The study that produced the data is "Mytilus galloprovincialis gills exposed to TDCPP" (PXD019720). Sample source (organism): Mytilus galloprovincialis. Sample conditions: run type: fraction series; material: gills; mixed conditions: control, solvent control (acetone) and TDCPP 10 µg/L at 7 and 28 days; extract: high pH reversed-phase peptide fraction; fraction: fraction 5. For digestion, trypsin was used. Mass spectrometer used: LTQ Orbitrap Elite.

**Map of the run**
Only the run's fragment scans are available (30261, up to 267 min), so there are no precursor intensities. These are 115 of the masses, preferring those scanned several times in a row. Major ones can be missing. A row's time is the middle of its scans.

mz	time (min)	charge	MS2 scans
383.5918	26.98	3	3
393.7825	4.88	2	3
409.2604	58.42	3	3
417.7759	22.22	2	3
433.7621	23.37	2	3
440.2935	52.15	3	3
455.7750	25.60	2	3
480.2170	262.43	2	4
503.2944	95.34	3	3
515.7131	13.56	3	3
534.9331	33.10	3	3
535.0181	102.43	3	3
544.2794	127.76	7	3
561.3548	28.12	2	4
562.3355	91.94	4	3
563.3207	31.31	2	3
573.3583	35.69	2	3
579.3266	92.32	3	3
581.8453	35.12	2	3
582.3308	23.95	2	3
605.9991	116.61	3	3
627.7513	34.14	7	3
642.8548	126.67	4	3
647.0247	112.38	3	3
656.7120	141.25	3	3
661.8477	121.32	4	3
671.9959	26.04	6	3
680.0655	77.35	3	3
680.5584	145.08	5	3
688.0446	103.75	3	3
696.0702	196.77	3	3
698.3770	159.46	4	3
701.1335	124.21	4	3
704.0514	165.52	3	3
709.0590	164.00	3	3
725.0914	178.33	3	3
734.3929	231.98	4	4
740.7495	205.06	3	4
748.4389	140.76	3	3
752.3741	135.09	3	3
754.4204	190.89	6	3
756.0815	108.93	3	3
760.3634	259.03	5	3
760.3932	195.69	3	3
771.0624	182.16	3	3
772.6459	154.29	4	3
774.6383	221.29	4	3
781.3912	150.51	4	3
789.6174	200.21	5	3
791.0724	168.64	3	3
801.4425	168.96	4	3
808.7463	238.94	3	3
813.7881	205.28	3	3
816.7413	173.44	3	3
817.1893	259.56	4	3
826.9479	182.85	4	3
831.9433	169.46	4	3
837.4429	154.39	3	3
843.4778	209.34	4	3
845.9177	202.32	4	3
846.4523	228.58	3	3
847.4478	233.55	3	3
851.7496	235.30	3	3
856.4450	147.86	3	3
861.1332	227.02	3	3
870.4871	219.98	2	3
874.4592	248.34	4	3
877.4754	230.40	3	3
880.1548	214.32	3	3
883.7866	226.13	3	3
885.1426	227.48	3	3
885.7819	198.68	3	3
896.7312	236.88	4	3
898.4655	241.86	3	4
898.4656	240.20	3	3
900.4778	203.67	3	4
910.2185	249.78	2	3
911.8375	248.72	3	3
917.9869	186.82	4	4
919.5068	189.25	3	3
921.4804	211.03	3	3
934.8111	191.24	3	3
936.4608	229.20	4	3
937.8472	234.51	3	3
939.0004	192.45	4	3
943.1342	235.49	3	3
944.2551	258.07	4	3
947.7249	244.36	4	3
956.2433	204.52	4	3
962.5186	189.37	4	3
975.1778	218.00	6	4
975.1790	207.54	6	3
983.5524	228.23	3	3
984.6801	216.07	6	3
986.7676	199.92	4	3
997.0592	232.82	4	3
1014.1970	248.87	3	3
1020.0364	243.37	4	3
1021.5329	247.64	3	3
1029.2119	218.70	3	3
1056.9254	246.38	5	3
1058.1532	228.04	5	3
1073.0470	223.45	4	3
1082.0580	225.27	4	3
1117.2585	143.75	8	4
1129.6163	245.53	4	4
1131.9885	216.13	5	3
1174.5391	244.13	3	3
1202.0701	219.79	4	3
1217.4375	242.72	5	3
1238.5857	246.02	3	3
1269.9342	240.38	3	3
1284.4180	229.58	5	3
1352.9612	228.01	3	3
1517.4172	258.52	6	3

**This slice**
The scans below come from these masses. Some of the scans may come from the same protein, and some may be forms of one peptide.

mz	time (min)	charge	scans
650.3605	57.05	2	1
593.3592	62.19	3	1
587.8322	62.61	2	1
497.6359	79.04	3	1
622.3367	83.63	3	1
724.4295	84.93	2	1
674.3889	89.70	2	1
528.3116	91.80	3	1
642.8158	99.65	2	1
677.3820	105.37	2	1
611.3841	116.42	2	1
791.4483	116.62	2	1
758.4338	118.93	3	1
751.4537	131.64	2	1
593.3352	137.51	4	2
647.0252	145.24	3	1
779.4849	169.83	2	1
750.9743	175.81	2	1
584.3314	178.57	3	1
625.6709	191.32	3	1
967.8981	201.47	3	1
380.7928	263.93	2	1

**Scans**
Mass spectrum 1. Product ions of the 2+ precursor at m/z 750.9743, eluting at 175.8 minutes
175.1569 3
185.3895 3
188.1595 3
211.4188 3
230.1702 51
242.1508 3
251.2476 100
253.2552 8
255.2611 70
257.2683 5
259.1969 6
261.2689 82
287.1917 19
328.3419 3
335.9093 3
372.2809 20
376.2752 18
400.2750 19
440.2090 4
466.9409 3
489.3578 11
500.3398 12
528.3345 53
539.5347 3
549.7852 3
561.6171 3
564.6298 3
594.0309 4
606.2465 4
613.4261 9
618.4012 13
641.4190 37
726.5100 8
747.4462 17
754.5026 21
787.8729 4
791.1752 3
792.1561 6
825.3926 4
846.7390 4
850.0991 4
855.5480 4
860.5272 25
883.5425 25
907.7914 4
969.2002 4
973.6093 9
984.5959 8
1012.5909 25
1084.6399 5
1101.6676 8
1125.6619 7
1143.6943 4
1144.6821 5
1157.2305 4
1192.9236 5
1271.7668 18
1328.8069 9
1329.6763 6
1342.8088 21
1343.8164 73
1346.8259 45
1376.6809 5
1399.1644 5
Assigned peaks:
  376.2752 y1
  489.3578 y2
  618.4012 y3
  747.4462 y4
  860.5272 y5
  973.6093 y6
  1101.6676 y7
  287.1917 b1
  400.2750 b2
  528.3345 b3
  641.4190 b4
  754.5026 b5
  883.5425 b6
  1012.5909 b7
  1125.6619 b8
  1084.6399 y7-NH3
  259.1969 a1
  372.2809 a2
  500.3398 a3
  613.4261 a4
  726.5100 a5
  855.5480 a6
  984.5959 a7
  230.1702 whole tag
Peptide: [TMT6plex]-GLQLLEELK[TMT6plex] (99%)
Source protein: Nesprin-1 (MGAL_10B092269, A0A8B6GHV0)

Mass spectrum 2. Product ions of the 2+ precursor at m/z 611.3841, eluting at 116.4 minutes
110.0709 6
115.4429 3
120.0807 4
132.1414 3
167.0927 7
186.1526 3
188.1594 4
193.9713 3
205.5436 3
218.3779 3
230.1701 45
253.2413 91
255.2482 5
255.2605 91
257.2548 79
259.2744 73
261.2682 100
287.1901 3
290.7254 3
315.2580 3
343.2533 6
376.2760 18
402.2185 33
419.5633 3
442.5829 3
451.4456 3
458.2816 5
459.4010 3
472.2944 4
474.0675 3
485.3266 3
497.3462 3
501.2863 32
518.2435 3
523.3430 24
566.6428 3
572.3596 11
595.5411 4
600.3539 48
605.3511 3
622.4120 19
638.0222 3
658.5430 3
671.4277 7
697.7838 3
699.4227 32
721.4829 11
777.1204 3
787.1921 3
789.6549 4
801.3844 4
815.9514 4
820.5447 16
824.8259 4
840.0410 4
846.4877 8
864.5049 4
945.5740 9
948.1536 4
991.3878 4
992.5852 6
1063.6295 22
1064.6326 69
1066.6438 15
Assigned peaks:
  376.2760 y1
  523.3430 y2
  622.4120 y3
  721.4829 y4
  820.5447 y5
  287.1901 b1
  402.2185 b2
  501.2863 b3
  600.3539 b4
  699.4227 b5
  846.4877 b6
  572.3596 a4
  671.4277 a5
  120.0807 imm F
  230.1701 whole tag
Peptide: [TMT6plex]-GDVVVFK[TMT6plex] (99%)
Source protein: Galectin domain-containing protein (MGAL_10B059575, A0A8B6H8S0)

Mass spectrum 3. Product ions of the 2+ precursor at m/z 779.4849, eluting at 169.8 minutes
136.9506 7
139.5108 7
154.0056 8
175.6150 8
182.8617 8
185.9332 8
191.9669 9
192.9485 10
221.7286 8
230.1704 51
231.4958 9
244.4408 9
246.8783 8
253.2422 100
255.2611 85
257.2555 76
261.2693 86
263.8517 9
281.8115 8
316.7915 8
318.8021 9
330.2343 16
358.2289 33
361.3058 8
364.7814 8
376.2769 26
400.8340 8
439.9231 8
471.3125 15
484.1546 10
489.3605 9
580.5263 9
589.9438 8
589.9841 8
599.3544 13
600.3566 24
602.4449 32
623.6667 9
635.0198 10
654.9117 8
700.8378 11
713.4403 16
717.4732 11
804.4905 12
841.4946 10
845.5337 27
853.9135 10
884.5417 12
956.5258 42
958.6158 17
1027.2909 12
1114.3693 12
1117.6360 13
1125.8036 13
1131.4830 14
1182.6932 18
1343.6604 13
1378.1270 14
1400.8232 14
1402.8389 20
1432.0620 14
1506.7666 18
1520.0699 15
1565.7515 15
Assigned peaks:
  376.2769 y1
  489.3605 y2
  602.4449 y3
  717.4732 y4
  845.5337 y5
  958.6158 y6
  358.2289 b1
  471.3125 b2
  600.3566 b3
  713.4403 b4
  841.4946 b5
  956.5258 b6
  1182.6932 b8
  330.2343 a1
  230.1704 whole tag
Peptide: [TMT6plex]-QLELQDLLK[TMT6plex] (99%)
Source protein: Centriolin (MGAL_10B019106, A0A8B6DEI8)

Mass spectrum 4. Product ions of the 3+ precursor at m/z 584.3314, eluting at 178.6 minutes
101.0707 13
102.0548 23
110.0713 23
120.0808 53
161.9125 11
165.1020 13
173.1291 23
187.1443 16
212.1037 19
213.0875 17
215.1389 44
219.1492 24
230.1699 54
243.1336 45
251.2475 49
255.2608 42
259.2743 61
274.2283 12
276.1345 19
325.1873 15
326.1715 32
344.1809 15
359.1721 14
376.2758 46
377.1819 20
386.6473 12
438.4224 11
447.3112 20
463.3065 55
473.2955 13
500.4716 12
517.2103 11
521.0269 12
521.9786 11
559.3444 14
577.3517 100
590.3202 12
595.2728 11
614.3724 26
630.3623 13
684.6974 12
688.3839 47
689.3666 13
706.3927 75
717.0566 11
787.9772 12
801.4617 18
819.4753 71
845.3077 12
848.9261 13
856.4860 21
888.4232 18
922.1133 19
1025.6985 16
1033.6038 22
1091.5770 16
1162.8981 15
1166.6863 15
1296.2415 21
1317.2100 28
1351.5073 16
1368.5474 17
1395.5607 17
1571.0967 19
Assigned peaks:
  376.2758 y1
  463.3065 y2
  577.3517 y3
  706.3927 y4
  819.4753 y5
  1033.6038 y7
  243.1336 b2
  344.1809 b3
  590.3202 b5
  559.3444 y3-H2O
  688.3839 y4-H2O
  689.3666 y4-NH3
  801.4617 y5-H2O
  326.1715 b3-H2O
  215.1389 a2
  276.1345 internal-FQ
  359.1721 internal-FQT-H2O
  377.1819 internal-FQT
  101.0707 imm Q
  102.0548 imm E
  120.0808 imm F
  230.1699 whole tag
Peptide: IETVFQTLLENSK[TMT6plex] (99%)
Source protein: Heat shock 70kDa protein 4 (MGAL_10B001456, A0A8B6HQH7)

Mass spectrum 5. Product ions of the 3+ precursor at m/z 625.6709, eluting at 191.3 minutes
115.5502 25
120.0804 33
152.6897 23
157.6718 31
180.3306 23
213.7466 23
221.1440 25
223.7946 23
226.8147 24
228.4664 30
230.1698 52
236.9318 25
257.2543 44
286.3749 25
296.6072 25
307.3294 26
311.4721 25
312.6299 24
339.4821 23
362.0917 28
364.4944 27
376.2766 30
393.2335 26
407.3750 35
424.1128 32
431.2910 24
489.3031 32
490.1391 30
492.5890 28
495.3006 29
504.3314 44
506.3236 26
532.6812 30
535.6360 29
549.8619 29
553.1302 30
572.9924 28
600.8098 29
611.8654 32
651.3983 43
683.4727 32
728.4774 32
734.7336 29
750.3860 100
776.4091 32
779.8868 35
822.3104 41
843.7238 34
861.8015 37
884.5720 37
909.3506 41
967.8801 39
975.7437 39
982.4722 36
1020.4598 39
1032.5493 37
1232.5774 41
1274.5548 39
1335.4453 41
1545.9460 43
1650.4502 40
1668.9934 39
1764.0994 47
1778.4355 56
Assigned peaks:
  376.2766 y1
  504.3314 y2
  651.3983 y3
  393.2335 b1
  506.3236 b2
  750.3860 b4
  982.4722 b6
  120.0804 imm F
  230.1698 whole tag
Peptide: [TMT6plex]-YIEDMTEIFQK[TMT6plex] (99%)
Source protein: Protein kinase C and casein kinase substrate in neurons protein (MGAL_10B024475, A0A8B6CA66)

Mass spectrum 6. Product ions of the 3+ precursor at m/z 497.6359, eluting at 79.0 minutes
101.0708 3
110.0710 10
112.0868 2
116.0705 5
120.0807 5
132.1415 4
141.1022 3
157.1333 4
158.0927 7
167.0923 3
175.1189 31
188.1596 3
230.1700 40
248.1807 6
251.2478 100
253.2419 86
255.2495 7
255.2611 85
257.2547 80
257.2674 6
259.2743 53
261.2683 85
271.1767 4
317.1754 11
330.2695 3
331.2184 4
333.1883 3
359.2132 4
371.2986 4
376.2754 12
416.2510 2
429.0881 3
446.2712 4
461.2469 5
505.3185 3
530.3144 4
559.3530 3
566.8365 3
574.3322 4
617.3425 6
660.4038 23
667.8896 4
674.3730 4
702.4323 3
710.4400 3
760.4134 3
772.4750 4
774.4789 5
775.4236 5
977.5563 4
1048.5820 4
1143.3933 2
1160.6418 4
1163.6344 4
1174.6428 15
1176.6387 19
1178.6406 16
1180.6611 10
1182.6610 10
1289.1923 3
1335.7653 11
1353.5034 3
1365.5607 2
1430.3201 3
Assigned peaks:
  175.1189 y1
  446.2712 y4
  559.3530 y5
  660.4038 y6
  775.4236 y7
  359.2132 b1
  416.2510 b3(2+)
  566.8365 b6(2+)
  158.0927 y1-NH3
  271.1767 y2-NH3
  331.2184 a1
  112.0868 imm R-NH3
  230.1700 whole tag
Peptide: [TMT6plex]-EK[TMT6plex]DTLSALR (90%)
Source protein: Centriolin (MGAL_10B019106, A0A8B6DEI8)

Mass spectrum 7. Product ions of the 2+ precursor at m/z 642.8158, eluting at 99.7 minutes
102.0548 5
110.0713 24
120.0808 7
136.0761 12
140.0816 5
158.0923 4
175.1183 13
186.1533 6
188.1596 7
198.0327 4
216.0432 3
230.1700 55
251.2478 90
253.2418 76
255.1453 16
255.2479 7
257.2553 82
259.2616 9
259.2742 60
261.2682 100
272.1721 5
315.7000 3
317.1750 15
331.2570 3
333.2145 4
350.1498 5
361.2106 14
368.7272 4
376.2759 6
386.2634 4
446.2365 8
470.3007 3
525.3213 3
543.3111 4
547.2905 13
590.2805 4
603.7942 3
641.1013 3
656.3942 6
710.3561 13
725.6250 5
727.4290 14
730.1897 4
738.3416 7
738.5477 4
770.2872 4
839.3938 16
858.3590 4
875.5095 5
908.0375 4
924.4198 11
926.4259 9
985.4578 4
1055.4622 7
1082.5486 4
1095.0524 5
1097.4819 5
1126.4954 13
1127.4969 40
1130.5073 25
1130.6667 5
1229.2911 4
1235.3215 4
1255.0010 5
Assigned peaks:
  175.1183 y1
  272.1721 y2
  446.2365 y4
  738.3416 y6
  924.4198 y7
  361.2106 b1
  547.2905 b2
  710.3561 b3
  839.3938 b4
  926.4259 b5
  158.0923 y1-NH3
  255.1453 y2-NH3
  333.2145 a1
  102.0548 imm E
  136.0761 imm Y
  230.1700 whole tag
Peptide: [TMT6plex]-MWYESSPR (99%)
Source protein: Dynein heavy chain, axonemal (MGAL_10B002493, A0A8B6FN07)

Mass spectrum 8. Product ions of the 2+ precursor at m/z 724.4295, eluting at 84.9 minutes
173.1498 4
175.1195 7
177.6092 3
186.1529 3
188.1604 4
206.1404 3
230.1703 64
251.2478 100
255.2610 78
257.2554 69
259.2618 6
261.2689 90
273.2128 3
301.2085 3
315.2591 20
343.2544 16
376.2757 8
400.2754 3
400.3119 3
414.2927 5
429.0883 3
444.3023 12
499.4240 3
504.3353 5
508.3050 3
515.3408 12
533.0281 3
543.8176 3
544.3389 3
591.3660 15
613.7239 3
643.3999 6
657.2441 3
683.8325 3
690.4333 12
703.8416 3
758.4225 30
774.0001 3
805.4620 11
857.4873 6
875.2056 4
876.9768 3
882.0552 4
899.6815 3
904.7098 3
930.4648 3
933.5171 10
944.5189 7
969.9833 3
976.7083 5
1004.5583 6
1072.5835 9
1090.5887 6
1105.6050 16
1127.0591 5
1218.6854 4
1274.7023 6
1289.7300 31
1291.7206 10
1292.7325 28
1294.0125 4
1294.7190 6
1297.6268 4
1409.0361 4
Assigned peaks:
  376.2757 y1
  504.3353 y2
  591.3660 y3
  690.4333 y4
  805.4620 y5
  933.5171 y6
  1004.5583 y7
  1105.6050 y8
  343.2544 b1
  444.3023 b2
  515.3408 b3
  643.3999 b4
  758.4225 b5
  857.4873 b6
  944.5189 b7
  1072.5835 b8
  315.2591 a1
  230.1703 whole tag
Peptide: [TMT6plex]-ITAQDVSQK[TMT6plex] (99%)
Source protein: Dynein heavy chain, axonemal (MGAL_10B002493, A0A8B6FN07)

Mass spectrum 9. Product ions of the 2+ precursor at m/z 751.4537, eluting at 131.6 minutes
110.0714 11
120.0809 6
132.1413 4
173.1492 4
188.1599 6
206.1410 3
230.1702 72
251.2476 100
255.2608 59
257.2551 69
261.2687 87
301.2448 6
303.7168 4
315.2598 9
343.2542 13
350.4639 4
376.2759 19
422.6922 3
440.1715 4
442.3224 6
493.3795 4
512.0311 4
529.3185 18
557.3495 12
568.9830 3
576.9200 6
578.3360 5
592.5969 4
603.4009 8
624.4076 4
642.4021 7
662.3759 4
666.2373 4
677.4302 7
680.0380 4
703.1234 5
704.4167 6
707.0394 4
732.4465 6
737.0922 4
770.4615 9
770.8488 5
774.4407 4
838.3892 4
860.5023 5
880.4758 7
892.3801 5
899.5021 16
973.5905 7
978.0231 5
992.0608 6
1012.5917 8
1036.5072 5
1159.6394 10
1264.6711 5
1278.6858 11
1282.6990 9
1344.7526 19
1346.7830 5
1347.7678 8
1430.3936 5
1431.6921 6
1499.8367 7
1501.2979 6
Assigned peaks:
  376.2759 y1
  603.4009 y3
  732.4465 y4
  860.5023 y5
  973.5905 y6
  1159.6394 y8
  343.2542 b1
  529.3185 b3
  642.4021 b4
  770.4615 b5
  899.5021 b6
  1012.5917 b7
  315.2598 a1
  230.1702 whole tag
Peptide: [TMT6plex]-IADLQELNK[TMT6plex] (99%)
Source protein: Nesprin-1 (MGAL_10B092269, A0A8B6GHV0)

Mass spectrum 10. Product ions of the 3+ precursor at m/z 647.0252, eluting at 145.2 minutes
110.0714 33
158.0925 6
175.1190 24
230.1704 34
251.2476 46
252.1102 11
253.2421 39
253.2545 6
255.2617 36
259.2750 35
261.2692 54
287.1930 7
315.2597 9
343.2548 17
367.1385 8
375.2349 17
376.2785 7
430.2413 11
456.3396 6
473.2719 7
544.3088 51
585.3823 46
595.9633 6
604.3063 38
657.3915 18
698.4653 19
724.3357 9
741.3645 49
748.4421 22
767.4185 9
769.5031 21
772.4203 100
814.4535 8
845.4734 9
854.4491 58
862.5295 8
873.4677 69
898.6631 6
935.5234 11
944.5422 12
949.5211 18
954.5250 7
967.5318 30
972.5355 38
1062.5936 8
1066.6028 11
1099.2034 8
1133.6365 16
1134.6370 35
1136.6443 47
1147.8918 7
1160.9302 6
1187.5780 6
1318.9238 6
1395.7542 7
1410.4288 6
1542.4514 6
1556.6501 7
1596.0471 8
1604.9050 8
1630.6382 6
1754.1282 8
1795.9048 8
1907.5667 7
Assigned peaks:
  175.1190 y1
  375.2349 y3
  604.3063 y5
  741.3645 y6
  854.4491 y7
  967.5318 y8
  1066.6028 y9
  1395.7542 y12
  287.1930 b1
  473.2719 b2
  544.3088 b3
  657.3915 b4
  772.4203 b5
  873.4677 b6
  972.5355 b7
  158.0925 y1-NH3
  724.3357 y6-NH3
  949.5211 y8-H2O
  954.5250 b7-H2O
  845.4734 a6
  944.5422 a7
  252.1102 internal-HN
  367.1385 internal-HND
  110.0714 imm H
  230.1704 whole tag
Peptide: [TMT6plex]-GWALDTVIIHNDVTR (99%)
Source protein: Dynein heavy chain, axonemal (MGAL_10B002493, A0A8B6FN07)
Likely also present: [TMT6plex]-LLEIAQVPK[TMT6plex]EHVDEFK[TMT6plex] [z=4] - y1 376.2785, b2 456.3396, b3 585.3823, b4 698.4653, y4 767.4185, b5 769.5031

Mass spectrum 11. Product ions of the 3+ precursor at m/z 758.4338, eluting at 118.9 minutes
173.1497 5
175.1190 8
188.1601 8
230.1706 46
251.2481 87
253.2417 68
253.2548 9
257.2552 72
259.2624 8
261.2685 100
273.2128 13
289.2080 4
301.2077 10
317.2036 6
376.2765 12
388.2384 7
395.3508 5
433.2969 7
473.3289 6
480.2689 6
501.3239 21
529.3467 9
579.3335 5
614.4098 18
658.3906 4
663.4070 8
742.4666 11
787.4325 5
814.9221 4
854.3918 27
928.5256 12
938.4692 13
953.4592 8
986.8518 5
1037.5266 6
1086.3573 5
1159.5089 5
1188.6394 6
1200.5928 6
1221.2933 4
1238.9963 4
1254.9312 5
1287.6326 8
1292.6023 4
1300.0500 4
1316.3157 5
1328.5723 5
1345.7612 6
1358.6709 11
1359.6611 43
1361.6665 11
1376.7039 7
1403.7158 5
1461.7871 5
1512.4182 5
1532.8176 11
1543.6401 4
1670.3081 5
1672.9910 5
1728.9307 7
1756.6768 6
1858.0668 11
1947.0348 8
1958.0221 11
Assigned peaks:
  175.1190 y1
  529.3467 y4
  658.3906 y5
  787.4325 y6
  1345.7612 y9
  301.2077 b1
  388.2384 b2
  501.3239 b3
  614.4098 b4
  742.4666 b5
  928.5256 b7
  273.2128 a1
  473.3289 a3
  230.1706 whole tag
Peptide: [TMT6plex]-ASLLQADSK[TMT6plex]NEELQIR (99%)
Source protein: COP9 signalosome complex subunit 4 (MGAL_10B001516, A0A8B6CLS4)

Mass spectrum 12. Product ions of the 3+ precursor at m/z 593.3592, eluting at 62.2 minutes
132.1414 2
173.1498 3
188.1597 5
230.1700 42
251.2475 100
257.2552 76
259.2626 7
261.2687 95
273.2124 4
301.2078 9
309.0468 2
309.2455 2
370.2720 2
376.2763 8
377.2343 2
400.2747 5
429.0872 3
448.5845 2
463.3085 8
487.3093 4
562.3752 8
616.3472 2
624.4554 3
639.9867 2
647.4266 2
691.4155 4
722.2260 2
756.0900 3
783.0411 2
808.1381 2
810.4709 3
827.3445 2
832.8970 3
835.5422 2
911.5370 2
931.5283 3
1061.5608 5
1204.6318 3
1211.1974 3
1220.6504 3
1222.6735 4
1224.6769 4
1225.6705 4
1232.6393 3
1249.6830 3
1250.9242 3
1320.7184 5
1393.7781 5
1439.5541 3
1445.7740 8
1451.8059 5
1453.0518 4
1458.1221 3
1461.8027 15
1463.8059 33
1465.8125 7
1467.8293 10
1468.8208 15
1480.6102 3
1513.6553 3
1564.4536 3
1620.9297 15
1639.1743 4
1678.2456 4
Assigned peaks:
  376.2763 y1
  463.3085 y2
  562.3752 y3
  691.4155 y4
  301.2078 b1
  400.2747 b2
  487.3093 b3
  616.3472 b4
  273.2124 a1
  230.1700 whole tag
Peptide: [TMT6plex]-AVSENK[TMT6plex]EVSK[TMT6plex] (90%)
Source protein: Dynein heavy chain, axonemal (MGAL_10B002493, A0A8B6FN07)

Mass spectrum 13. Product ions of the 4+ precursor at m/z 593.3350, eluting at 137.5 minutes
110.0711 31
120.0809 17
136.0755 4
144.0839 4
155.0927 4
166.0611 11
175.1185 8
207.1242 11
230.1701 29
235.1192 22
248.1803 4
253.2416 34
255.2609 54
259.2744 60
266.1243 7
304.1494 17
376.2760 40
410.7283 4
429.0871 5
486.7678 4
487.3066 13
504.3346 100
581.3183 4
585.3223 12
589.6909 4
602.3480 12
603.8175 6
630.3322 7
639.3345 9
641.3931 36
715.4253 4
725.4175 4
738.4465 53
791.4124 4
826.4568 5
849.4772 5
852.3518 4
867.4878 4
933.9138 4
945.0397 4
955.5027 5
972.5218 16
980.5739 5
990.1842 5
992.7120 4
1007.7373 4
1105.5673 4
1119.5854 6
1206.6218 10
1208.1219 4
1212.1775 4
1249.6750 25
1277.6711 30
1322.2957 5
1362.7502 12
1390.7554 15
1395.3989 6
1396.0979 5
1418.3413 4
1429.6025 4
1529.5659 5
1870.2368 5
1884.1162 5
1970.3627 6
Assigned peaks:
  376.2760 y1
  504.3346 y2
  641.3931 y3
  738.4465 y4
  867.4878 y5
  980.5739 y6
  602.3480 b3
  715.4253 b4
  972.5218 b6
  486.7678 b6(2+)
  1119.5854 b7
  1206.6218 b8
  603.8175 b8(2+)
  1277.6711 b9
  639.3345 b9(2+)
  1390.7554 b10
  487.3066 y2-NH3
  849.4772 y5-H2O
  585.3223 b3-NH3
  826.4568 b5-NH3
  955.5027 b6-NH3
  630.3322 b9-H2O(2+)
  1249.6750 a9
  1362.7502 a10
  207.1242 internal-PH-CO
  235.1192 internal-PH
  266.1243 internal-HQ
  110.0711 imm H
  120.0809 imm F
  230.1701 whole tag
Peptide: [TMT6plex]-RTDLQEFSALLEPHQK[TMT6plex] (99%)
Source protein: COP9 signalosome complex subunit 4 (MGAL_10B001516, A0A8B6CLS4)

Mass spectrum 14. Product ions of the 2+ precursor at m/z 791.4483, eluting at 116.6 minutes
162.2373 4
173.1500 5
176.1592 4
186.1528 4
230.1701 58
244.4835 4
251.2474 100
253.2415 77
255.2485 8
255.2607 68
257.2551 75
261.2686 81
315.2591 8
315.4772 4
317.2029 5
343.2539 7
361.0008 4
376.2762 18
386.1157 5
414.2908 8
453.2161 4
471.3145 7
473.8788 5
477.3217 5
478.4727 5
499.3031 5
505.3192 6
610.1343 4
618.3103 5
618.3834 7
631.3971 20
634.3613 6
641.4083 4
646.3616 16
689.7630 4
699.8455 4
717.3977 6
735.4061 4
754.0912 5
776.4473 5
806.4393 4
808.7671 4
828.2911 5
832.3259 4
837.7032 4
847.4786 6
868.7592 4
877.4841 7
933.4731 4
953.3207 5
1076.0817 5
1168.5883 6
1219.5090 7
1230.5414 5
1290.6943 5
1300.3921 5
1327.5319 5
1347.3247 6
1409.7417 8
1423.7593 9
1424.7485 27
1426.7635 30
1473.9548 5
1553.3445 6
Assigned peaks:
  376.2762 y1
  505.3192 y2
  634.3613 y3
  735.4061 y4
  806.4393 y5
  877.4841 y6
  1168.5883 y9
  343.2539 b1
  414.2908 b2
  471.3145 b3
  618.3834 b4
  776.4473 b6
  847.4786 b7
  717.3977 y4-H2O
  315.2591 a1
  230.1701 whole tag
Peptide: [TMT6plex]-LAGFSAATEEK[TMT6plex] (90%)
Source protein: Nesprin-1 (MGAL_10B092269, A0A8B6GHV0)

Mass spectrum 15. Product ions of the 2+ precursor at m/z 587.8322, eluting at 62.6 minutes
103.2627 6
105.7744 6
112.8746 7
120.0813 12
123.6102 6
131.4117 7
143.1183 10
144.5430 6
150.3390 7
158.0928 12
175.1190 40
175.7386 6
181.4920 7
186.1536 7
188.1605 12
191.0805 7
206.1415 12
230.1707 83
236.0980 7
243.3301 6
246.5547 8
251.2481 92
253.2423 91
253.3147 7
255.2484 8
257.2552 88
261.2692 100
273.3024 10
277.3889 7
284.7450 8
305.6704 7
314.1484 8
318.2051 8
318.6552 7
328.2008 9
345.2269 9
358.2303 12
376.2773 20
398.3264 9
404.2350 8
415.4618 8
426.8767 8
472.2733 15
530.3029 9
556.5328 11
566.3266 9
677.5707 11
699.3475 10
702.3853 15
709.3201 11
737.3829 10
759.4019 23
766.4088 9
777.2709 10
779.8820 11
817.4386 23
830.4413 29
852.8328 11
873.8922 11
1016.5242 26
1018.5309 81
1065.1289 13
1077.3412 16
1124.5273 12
Assigned peaks:
  175.1190 y1
  345.2269 y3
  817.4386 y8
  358.2303 b1
  472.2733 b2
  702.3853 b4
  759.4019 b5
  830.4413 b6
  158.0928 y1-NH3
  328.2008 y3-NH3
  230.1707 whole tag
Peptide: [TMT6plex]-QNMVGAAVR (98%)
Source protein: Nesprin-1 (MGAL_10B092269, A0A8B6GHV0)

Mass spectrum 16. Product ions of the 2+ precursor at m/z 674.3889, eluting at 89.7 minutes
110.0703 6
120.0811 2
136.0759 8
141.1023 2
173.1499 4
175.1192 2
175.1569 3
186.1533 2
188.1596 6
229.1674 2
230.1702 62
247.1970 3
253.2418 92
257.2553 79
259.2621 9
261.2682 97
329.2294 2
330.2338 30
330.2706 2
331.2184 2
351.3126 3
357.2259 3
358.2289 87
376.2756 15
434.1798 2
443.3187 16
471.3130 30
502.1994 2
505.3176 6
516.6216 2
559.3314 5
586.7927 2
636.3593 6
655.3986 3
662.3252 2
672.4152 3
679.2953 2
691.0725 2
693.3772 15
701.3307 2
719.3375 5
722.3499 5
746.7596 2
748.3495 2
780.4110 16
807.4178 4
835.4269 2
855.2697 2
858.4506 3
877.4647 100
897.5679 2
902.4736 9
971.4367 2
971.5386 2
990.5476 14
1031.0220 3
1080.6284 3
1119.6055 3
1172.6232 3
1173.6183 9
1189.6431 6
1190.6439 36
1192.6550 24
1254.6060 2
Assigned peaks:
  376.2756 y1
  505.3176 y2
  636.3593 y3
  693.3772 y4
  780.4110 y5
  877.4647 y6
  990.5476 y7
  358.2289 b1
  471.3130 b2
  655.3986 b4
  330.2338 a1
  443.3187 a2
  502.1994 internal-PSGME
  230.1702 whole tag
Peptide: [TMT6plex]-QIPSGMEK[TMT6plex] (99%)
Source protein: Galectin domain-containing protein (MGAL_10B059575, A0A8B6H8S0)

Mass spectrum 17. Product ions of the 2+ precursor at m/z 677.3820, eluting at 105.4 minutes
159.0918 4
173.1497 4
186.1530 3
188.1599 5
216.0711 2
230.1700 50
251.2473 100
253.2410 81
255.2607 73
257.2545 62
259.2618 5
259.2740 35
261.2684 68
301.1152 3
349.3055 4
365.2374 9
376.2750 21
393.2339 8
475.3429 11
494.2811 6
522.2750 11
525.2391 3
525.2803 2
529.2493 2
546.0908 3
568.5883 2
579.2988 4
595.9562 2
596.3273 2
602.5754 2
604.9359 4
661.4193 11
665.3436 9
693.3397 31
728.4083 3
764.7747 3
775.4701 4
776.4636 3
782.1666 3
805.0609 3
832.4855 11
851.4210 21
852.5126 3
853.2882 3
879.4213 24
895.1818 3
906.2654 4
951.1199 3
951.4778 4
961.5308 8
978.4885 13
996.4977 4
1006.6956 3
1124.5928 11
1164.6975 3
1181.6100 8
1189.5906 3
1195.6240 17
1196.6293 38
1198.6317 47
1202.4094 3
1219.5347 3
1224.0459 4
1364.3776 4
Assigned peaks:
  376.2750 y1
  475.3429 y2
  661.4193 y3
  775.4701 y4
  832.4855 y5
  961.5308 y6
  393.2339 b1
  522.2750 b2
  579.2988 b3
  693.3397 b4
  879.4213 b5
  978.4885 b6
  365.2374 a1
  494.2811 a2
  665.3436 a4
  851.4210 a5
  159.0918 imm W
  230.1700 whole tag
Peptide: [TMT6plex]-YEGNWVK[TMT6plex] (99%)
Source protein: Radial spoke head 1 homolog (MGAL_10B001811, A0A8B6D4J4)

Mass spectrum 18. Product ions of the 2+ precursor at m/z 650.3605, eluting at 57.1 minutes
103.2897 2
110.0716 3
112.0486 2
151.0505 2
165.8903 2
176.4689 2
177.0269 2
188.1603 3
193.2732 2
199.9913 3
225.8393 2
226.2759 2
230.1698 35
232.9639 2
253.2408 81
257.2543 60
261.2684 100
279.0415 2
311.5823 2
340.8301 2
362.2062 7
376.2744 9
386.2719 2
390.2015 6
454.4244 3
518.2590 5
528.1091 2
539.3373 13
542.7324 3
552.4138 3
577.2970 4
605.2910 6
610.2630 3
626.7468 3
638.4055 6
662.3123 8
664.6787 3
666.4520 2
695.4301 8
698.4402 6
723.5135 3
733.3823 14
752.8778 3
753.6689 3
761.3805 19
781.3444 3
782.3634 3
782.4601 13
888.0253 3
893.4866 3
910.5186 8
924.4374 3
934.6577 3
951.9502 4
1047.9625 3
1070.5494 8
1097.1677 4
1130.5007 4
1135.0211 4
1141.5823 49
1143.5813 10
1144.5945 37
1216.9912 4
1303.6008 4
Assigned peaks:
  376.2744 y1
  539.3373 y2
  638.4055 y3
  695.4301 y4
  782.4601 y5
  910.5186 y6
  390.2015 b1
  518.2590 b2
  605.2910 b3
  662.3123 b4
  761.3805 b5
  924.4374 b6
  893.4866 y6-NH3
  362.2062 a1
  577.2970 a3
  733.3823 a5
  230.1698 whole tag
Peptide: [TMT6plex]-C[Carbamidomethyl]QSGVYK[TMT6plex] (99%)
Source protein: Fibrinogen-related protein (FREP_G1.8, E5KXF1)

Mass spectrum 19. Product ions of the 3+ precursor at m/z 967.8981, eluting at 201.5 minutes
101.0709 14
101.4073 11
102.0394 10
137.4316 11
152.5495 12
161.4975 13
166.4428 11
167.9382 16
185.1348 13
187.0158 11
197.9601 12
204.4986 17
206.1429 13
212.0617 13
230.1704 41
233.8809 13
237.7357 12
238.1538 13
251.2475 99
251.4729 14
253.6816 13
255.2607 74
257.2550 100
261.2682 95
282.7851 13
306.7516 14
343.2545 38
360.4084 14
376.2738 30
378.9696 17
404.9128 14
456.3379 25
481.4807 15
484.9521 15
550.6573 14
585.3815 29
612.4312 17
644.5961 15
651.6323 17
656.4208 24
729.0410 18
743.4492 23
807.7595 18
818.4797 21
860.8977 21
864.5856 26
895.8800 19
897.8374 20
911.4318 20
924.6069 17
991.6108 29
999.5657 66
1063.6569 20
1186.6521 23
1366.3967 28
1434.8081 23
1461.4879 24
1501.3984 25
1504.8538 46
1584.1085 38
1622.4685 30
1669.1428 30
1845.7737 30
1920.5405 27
Assigned peaks:
  376.2738 y1
  991.6108 y4
  1504.8538 y9
  343.2545 b1
  456.3379 b2
  585.3815 b3
  656.4208 b4
  743.4492 b5
  999.5657 b7
  101.0709 imm Q
  230.1704 whole tag
Peptide: [TMT6plex]-LIEASQQVSVLAEELAEK[TMT6plex]EK[TMT6plex] (90%)
Source protein: Dynein heavy chain, axonemal (MGAL_10B002493, A0A8B6FN07)

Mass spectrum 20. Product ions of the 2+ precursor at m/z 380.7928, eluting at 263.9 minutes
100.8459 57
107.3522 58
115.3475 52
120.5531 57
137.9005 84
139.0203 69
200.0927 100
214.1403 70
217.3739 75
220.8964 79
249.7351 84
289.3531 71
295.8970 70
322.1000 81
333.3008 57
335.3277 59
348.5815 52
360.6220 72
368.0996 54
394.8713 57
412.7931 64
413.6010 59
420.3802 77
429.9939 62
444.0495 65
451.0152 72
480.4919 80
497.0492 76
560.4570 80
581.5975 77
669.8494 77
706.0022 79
Assigned peaks: no assignments
Peptide: no reliable match

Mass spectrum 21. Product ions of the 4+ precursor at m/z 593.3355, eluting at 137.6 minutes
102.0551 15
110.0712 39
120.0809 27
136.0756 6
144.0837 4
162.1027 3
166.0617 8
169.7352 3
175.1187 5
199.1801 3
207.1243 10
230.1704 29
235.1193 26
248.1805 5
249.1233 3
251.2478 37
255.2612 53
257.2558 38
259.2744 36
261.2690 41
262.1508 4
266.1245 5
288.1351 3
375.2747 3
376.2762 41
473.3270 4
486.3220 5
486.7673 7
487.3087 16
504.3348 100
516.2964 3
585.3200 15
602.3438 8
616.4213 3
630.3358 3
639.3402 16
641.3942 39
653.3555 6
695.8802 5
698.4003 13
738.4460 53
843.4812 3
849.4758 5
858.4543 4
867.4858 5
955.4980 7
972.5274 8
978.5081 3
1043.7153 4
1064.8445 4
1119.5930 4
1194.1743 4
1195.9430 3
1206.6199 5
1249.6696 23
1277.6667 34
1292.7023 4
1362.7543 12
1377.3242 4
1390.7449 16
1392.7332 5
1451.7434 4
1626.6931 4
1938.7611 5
The same precursor as scan 13 and at about the same time. Recurring here: scan 13's b9, b9(2+), b10, y1, y2, y3, y4 and y5.
Assigned peaks:
  376.2762 y1
  504.3348 y2
  641.3942 y3
  738.4460 y4
  867.4858 y5
  602.3438 b3
  843.4812 b5
  972.5274 b6
  486.7673 b6(2+)
  1119.5930 b7
  1206.6199 b8
  1277.6667 b9
  639.3402 b9(2+)
  1390.7449 b10
  695.8802 b10(2+)
  486.3220 y2-H2O
  487.3087 y2-NH3
  849.4758 y5-H2O
  585.3200 b3-NH3
  698.4003 b4-NH3
  955.4980 b6-NH3
  630.3358 b9-H2O(2+)
  1249.6696 a9
  1362.7543 a10
  207.1243 internal-PH-CO
  235.1193 internal-PH
  266.1245 internal-HQ
  102.0551 imm E
  110.0712 imm H
  120.0809 imm F
  230.1704 whole tag
Peptide: [TMT6plex]-RTDLQEFSALLEPHQK[TMT6plex] (99%)
Source protein: COP9 signalosome complex subunit 4 (MGAL_10B001516, A0A8B6CLS4)

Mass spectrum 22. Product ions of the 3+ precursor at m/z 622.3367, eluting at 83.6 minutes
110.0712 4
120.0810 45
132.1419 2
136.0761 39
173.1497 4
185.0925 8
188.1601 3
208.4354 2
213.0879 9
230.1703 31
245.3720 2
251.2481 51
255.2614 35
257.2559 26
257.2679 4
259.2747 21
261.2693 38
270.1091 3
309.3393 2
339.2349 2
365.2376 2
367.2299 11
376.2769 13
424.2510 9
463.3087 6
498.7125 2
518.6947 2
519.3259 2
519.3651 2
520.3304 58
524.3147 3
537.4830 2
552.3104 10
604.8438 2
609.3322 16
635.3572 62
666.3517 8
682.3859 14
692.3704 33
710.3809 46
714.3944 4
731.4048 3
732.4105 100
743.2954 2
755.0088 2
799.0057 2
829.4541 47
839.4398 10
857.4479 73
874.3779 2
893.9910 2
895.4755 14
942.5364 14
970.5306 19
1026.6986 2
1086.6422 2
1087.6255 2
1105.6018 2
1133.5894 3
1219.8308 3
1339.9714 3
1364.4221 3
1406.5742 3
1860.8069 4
Assigned peaks:
  376.2769 y1
  463.3087 y2
  520.3304 y3
  635.3572 y4
  732.4105 y5
  895.4755 y6
  367.2299 b1
  424.2510 b2
  552.3104 b3
  609.3322 b4
  710.3809 b5
  857.4479 b6
  970.5306 b7
  1133.5894 b8
  714.3944 y5-H2O
  692.3704 b5-H2O
  839.4398 b6-H2O
  339.2349 a1
  524.3147 a3
  682.3859 a5
  829.4541 a6
  942.5364 a7
  1105.6018 a8
  185.0925 internal-PD-CO
  213.0879 internal-PD
  270.1091 internal-PDG
  110.0712 imm H
  120.0810 imm F
  136.0761 imm Y
  230.1703 whole tag
Peptide: [TMT6plex]-HGQGTFIYPDGSK[TMT6plex] (99%)
Source protein: Radial spoke head 1 homolog (MGAL_10B001811, A0A8B6D4J4)

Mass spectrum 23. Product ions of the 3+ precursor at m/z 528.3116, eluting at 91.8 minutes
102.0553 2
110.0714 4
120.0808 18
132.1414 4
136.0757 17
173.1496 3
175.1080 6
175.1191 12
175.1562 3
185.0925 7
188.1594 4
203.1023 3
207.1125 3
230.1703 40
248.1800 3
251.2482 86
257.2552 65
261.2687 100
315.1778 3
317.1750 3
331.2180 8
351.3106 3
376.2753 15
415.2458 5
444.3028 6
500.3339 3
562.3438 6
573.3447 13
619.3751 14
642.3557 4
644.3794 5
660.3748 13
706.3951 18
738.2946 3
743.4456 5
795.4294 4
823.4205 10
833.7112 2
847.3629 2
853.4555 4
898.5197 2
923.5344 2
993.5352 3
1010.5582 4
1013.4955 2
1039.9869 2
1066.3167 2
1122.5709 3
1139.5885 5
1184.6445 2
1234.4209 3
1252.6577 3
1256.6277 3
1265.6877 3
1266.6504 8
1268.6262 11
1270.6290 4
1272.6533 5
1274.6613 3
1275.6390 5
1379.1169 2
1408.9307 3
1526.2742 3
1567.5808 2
Assigned peaks:
  175.1191 y1
  331.2180 b1
  444.3028 b2
  573.3447 b3
  660.3748 b4
  102.0553 imm E
  136.0757 imm Y
  230.1703 whole tag
Peptide: [TMT6plex]-TIESYVEK[TMT6plex]R (90%)
Source protein: Dynein heavy chain, axonemal (MGAL_10B002493, A0A8B6FN07)

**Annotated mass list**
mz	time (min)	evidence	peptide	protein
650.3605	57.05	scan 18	[TMT6plex]-C[Carbamidomethyl]QSGVYK[TMT6plex]	Fibrinogen-related protein (E5KXF1)
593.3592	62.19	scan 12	[TMT6plex]-AVSENK[TMT6plex]EVSK[TMT6plex]	Dynein heavy chain, axonemal (A0A8B6FN07)
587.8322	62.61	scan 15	[TMT6plex]-QNMVGAAVR	Nesprin-1 (A0A8B6GHV0)
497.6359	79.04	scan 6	[TMT6plex]-EK[TMT6plex]DTLSALR	Centriolin (A0A8B6DEI8)
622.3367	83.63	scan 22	[TMT6plex]-HGQGTFIYPDGSK[TMT6plex]	Radial spoke head 1 homolog (A0A8B6D4J4)
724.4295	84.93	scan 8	[TMT6plex]-ITAQDVSQK[TMT6plex]	Dynein heavy chain, axonemal (A0A8B6FN07)
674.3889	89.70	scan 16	[TMT6plex]-QIPSGMEK[TMT6plex]	Galectin domain-containing protein (A0A8B6H8S0)
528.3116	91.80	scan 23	[TMT6plex]-TIESYVEK[TMT6plex]R	Dynein heavy chain, axonemal (A0A8B6FN07)
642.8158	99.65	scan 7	[TMT6plex]-MWYESSPR	Dynein heavy chain, axonemal (A0A8B6FN07)
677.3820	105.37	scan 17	[TMT6plex]-YEGNWVK[TMT6plex]	Radial spoke head 1 homolog (A0A8B6D4J4)
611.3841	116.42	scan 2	[TMT6plex]-GDVVVFK[TMT6plex]	Galectin domain-containing protein (A0A8B6H8S0)
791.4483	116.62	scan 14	[TMT6plex]-LAGFSAATEEK[TMT6plex]	Nesprin-1 (A0A8B6GHV0)
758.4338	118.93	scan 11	[TMT6plex]-ASLLQADSK[TMT6plex]NEELQIR	COP9 signalosome complex subunit 4 (A0A8B6CLS4)
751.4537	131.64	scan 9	[TMT6plex]-IADLQELNK[TMT6plex]	Nesprin-1 (A0A8B6GHV0)
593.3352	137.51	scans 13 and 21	[TMT6plex]-RTDLQEFSALLEPHQK[TMT6plex]	COP9 signalosome complex subunit 4 (A0A8B6CLS4)
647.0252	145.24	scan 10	[TMT6plex]-GWALDTVIIHNDVTR	Dynein heavy chain, axonemal (A0A8B6FN07)
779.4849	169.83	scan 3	[TMT6plex]-QLELQDLLK[TMT6plex]	Centriolin (A0A8B6DEI8)
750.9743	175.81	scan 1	[TMT6plex]-GLQLLEELK[TMT6plex]	Nesprin-1 (A0A8B6GHV0)
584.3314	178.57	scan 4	IETVFQTLLENSK[TMT6plex]	Heat shock 70kDa protein 4 (A0A8B6HQH7)
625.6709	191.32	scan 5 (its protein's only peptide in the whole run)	[TMT6plex]-YIEDMTEIFQK[TMT6plex]	Protein kinase C and casein kinase substrate in neurons protein (A0A8B6CA66) (rests on one peptide)
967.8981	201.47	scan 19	[TMT6plex]-LIEASQQVSVLAEELAEK[TMT6plex]EK[TMT6plex]	Dynein heavy chain, axonemal (A0A8B6FN07)
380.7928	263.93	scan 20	no label	-

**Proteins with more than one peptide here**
- Scans 1, 9, 14 and 15: 4 peptides of Nesprin-1 (MGAL_10B092269, A0A8B6GHV0). These scans cover residues 522-532, 1773-1781, 2164-2172 and 2273-2281 of its 2602 residues.
- Scans 2 and 16: 2 peptides of Galectin domain-containing protein (MGAL_10B059575, A0A8B6H8S0). These scans cover residues 290-304 of its 556 residues.
- Scans 3 and 6: 2 peptides of Centriolin (MGAL_10B019106, A0A8B6DEI8). These scans cover residues 1820-1828 and 2185-2193 of its 2635 residues.
- Scans 7, 8, 10, 12, 19 and 23: 6 peptides of Dynein heavy chain, axonemal (MGAL_10B002493, A0A8B6FN07). These scans cover residues 469-478, 1972-1980, 2551-2570, 3131-3139, 3376-3383 and 3846-3860 of its 3966 residues.
- Scans 11, 13 and 21: 2 peptides of COP9 signalosome complex subunit 4 (MGAL_10B001516, A0A8B6CLS4). These scans cover residues 34-49 and 138-153 of its 270 residues.
- Scans 17 and 22: 2 peptides of Radial spoke head 1 homolog (MGAL_10B001811, A0A8B6D4J4). These scans cover residues 77-96 of its 307 residues.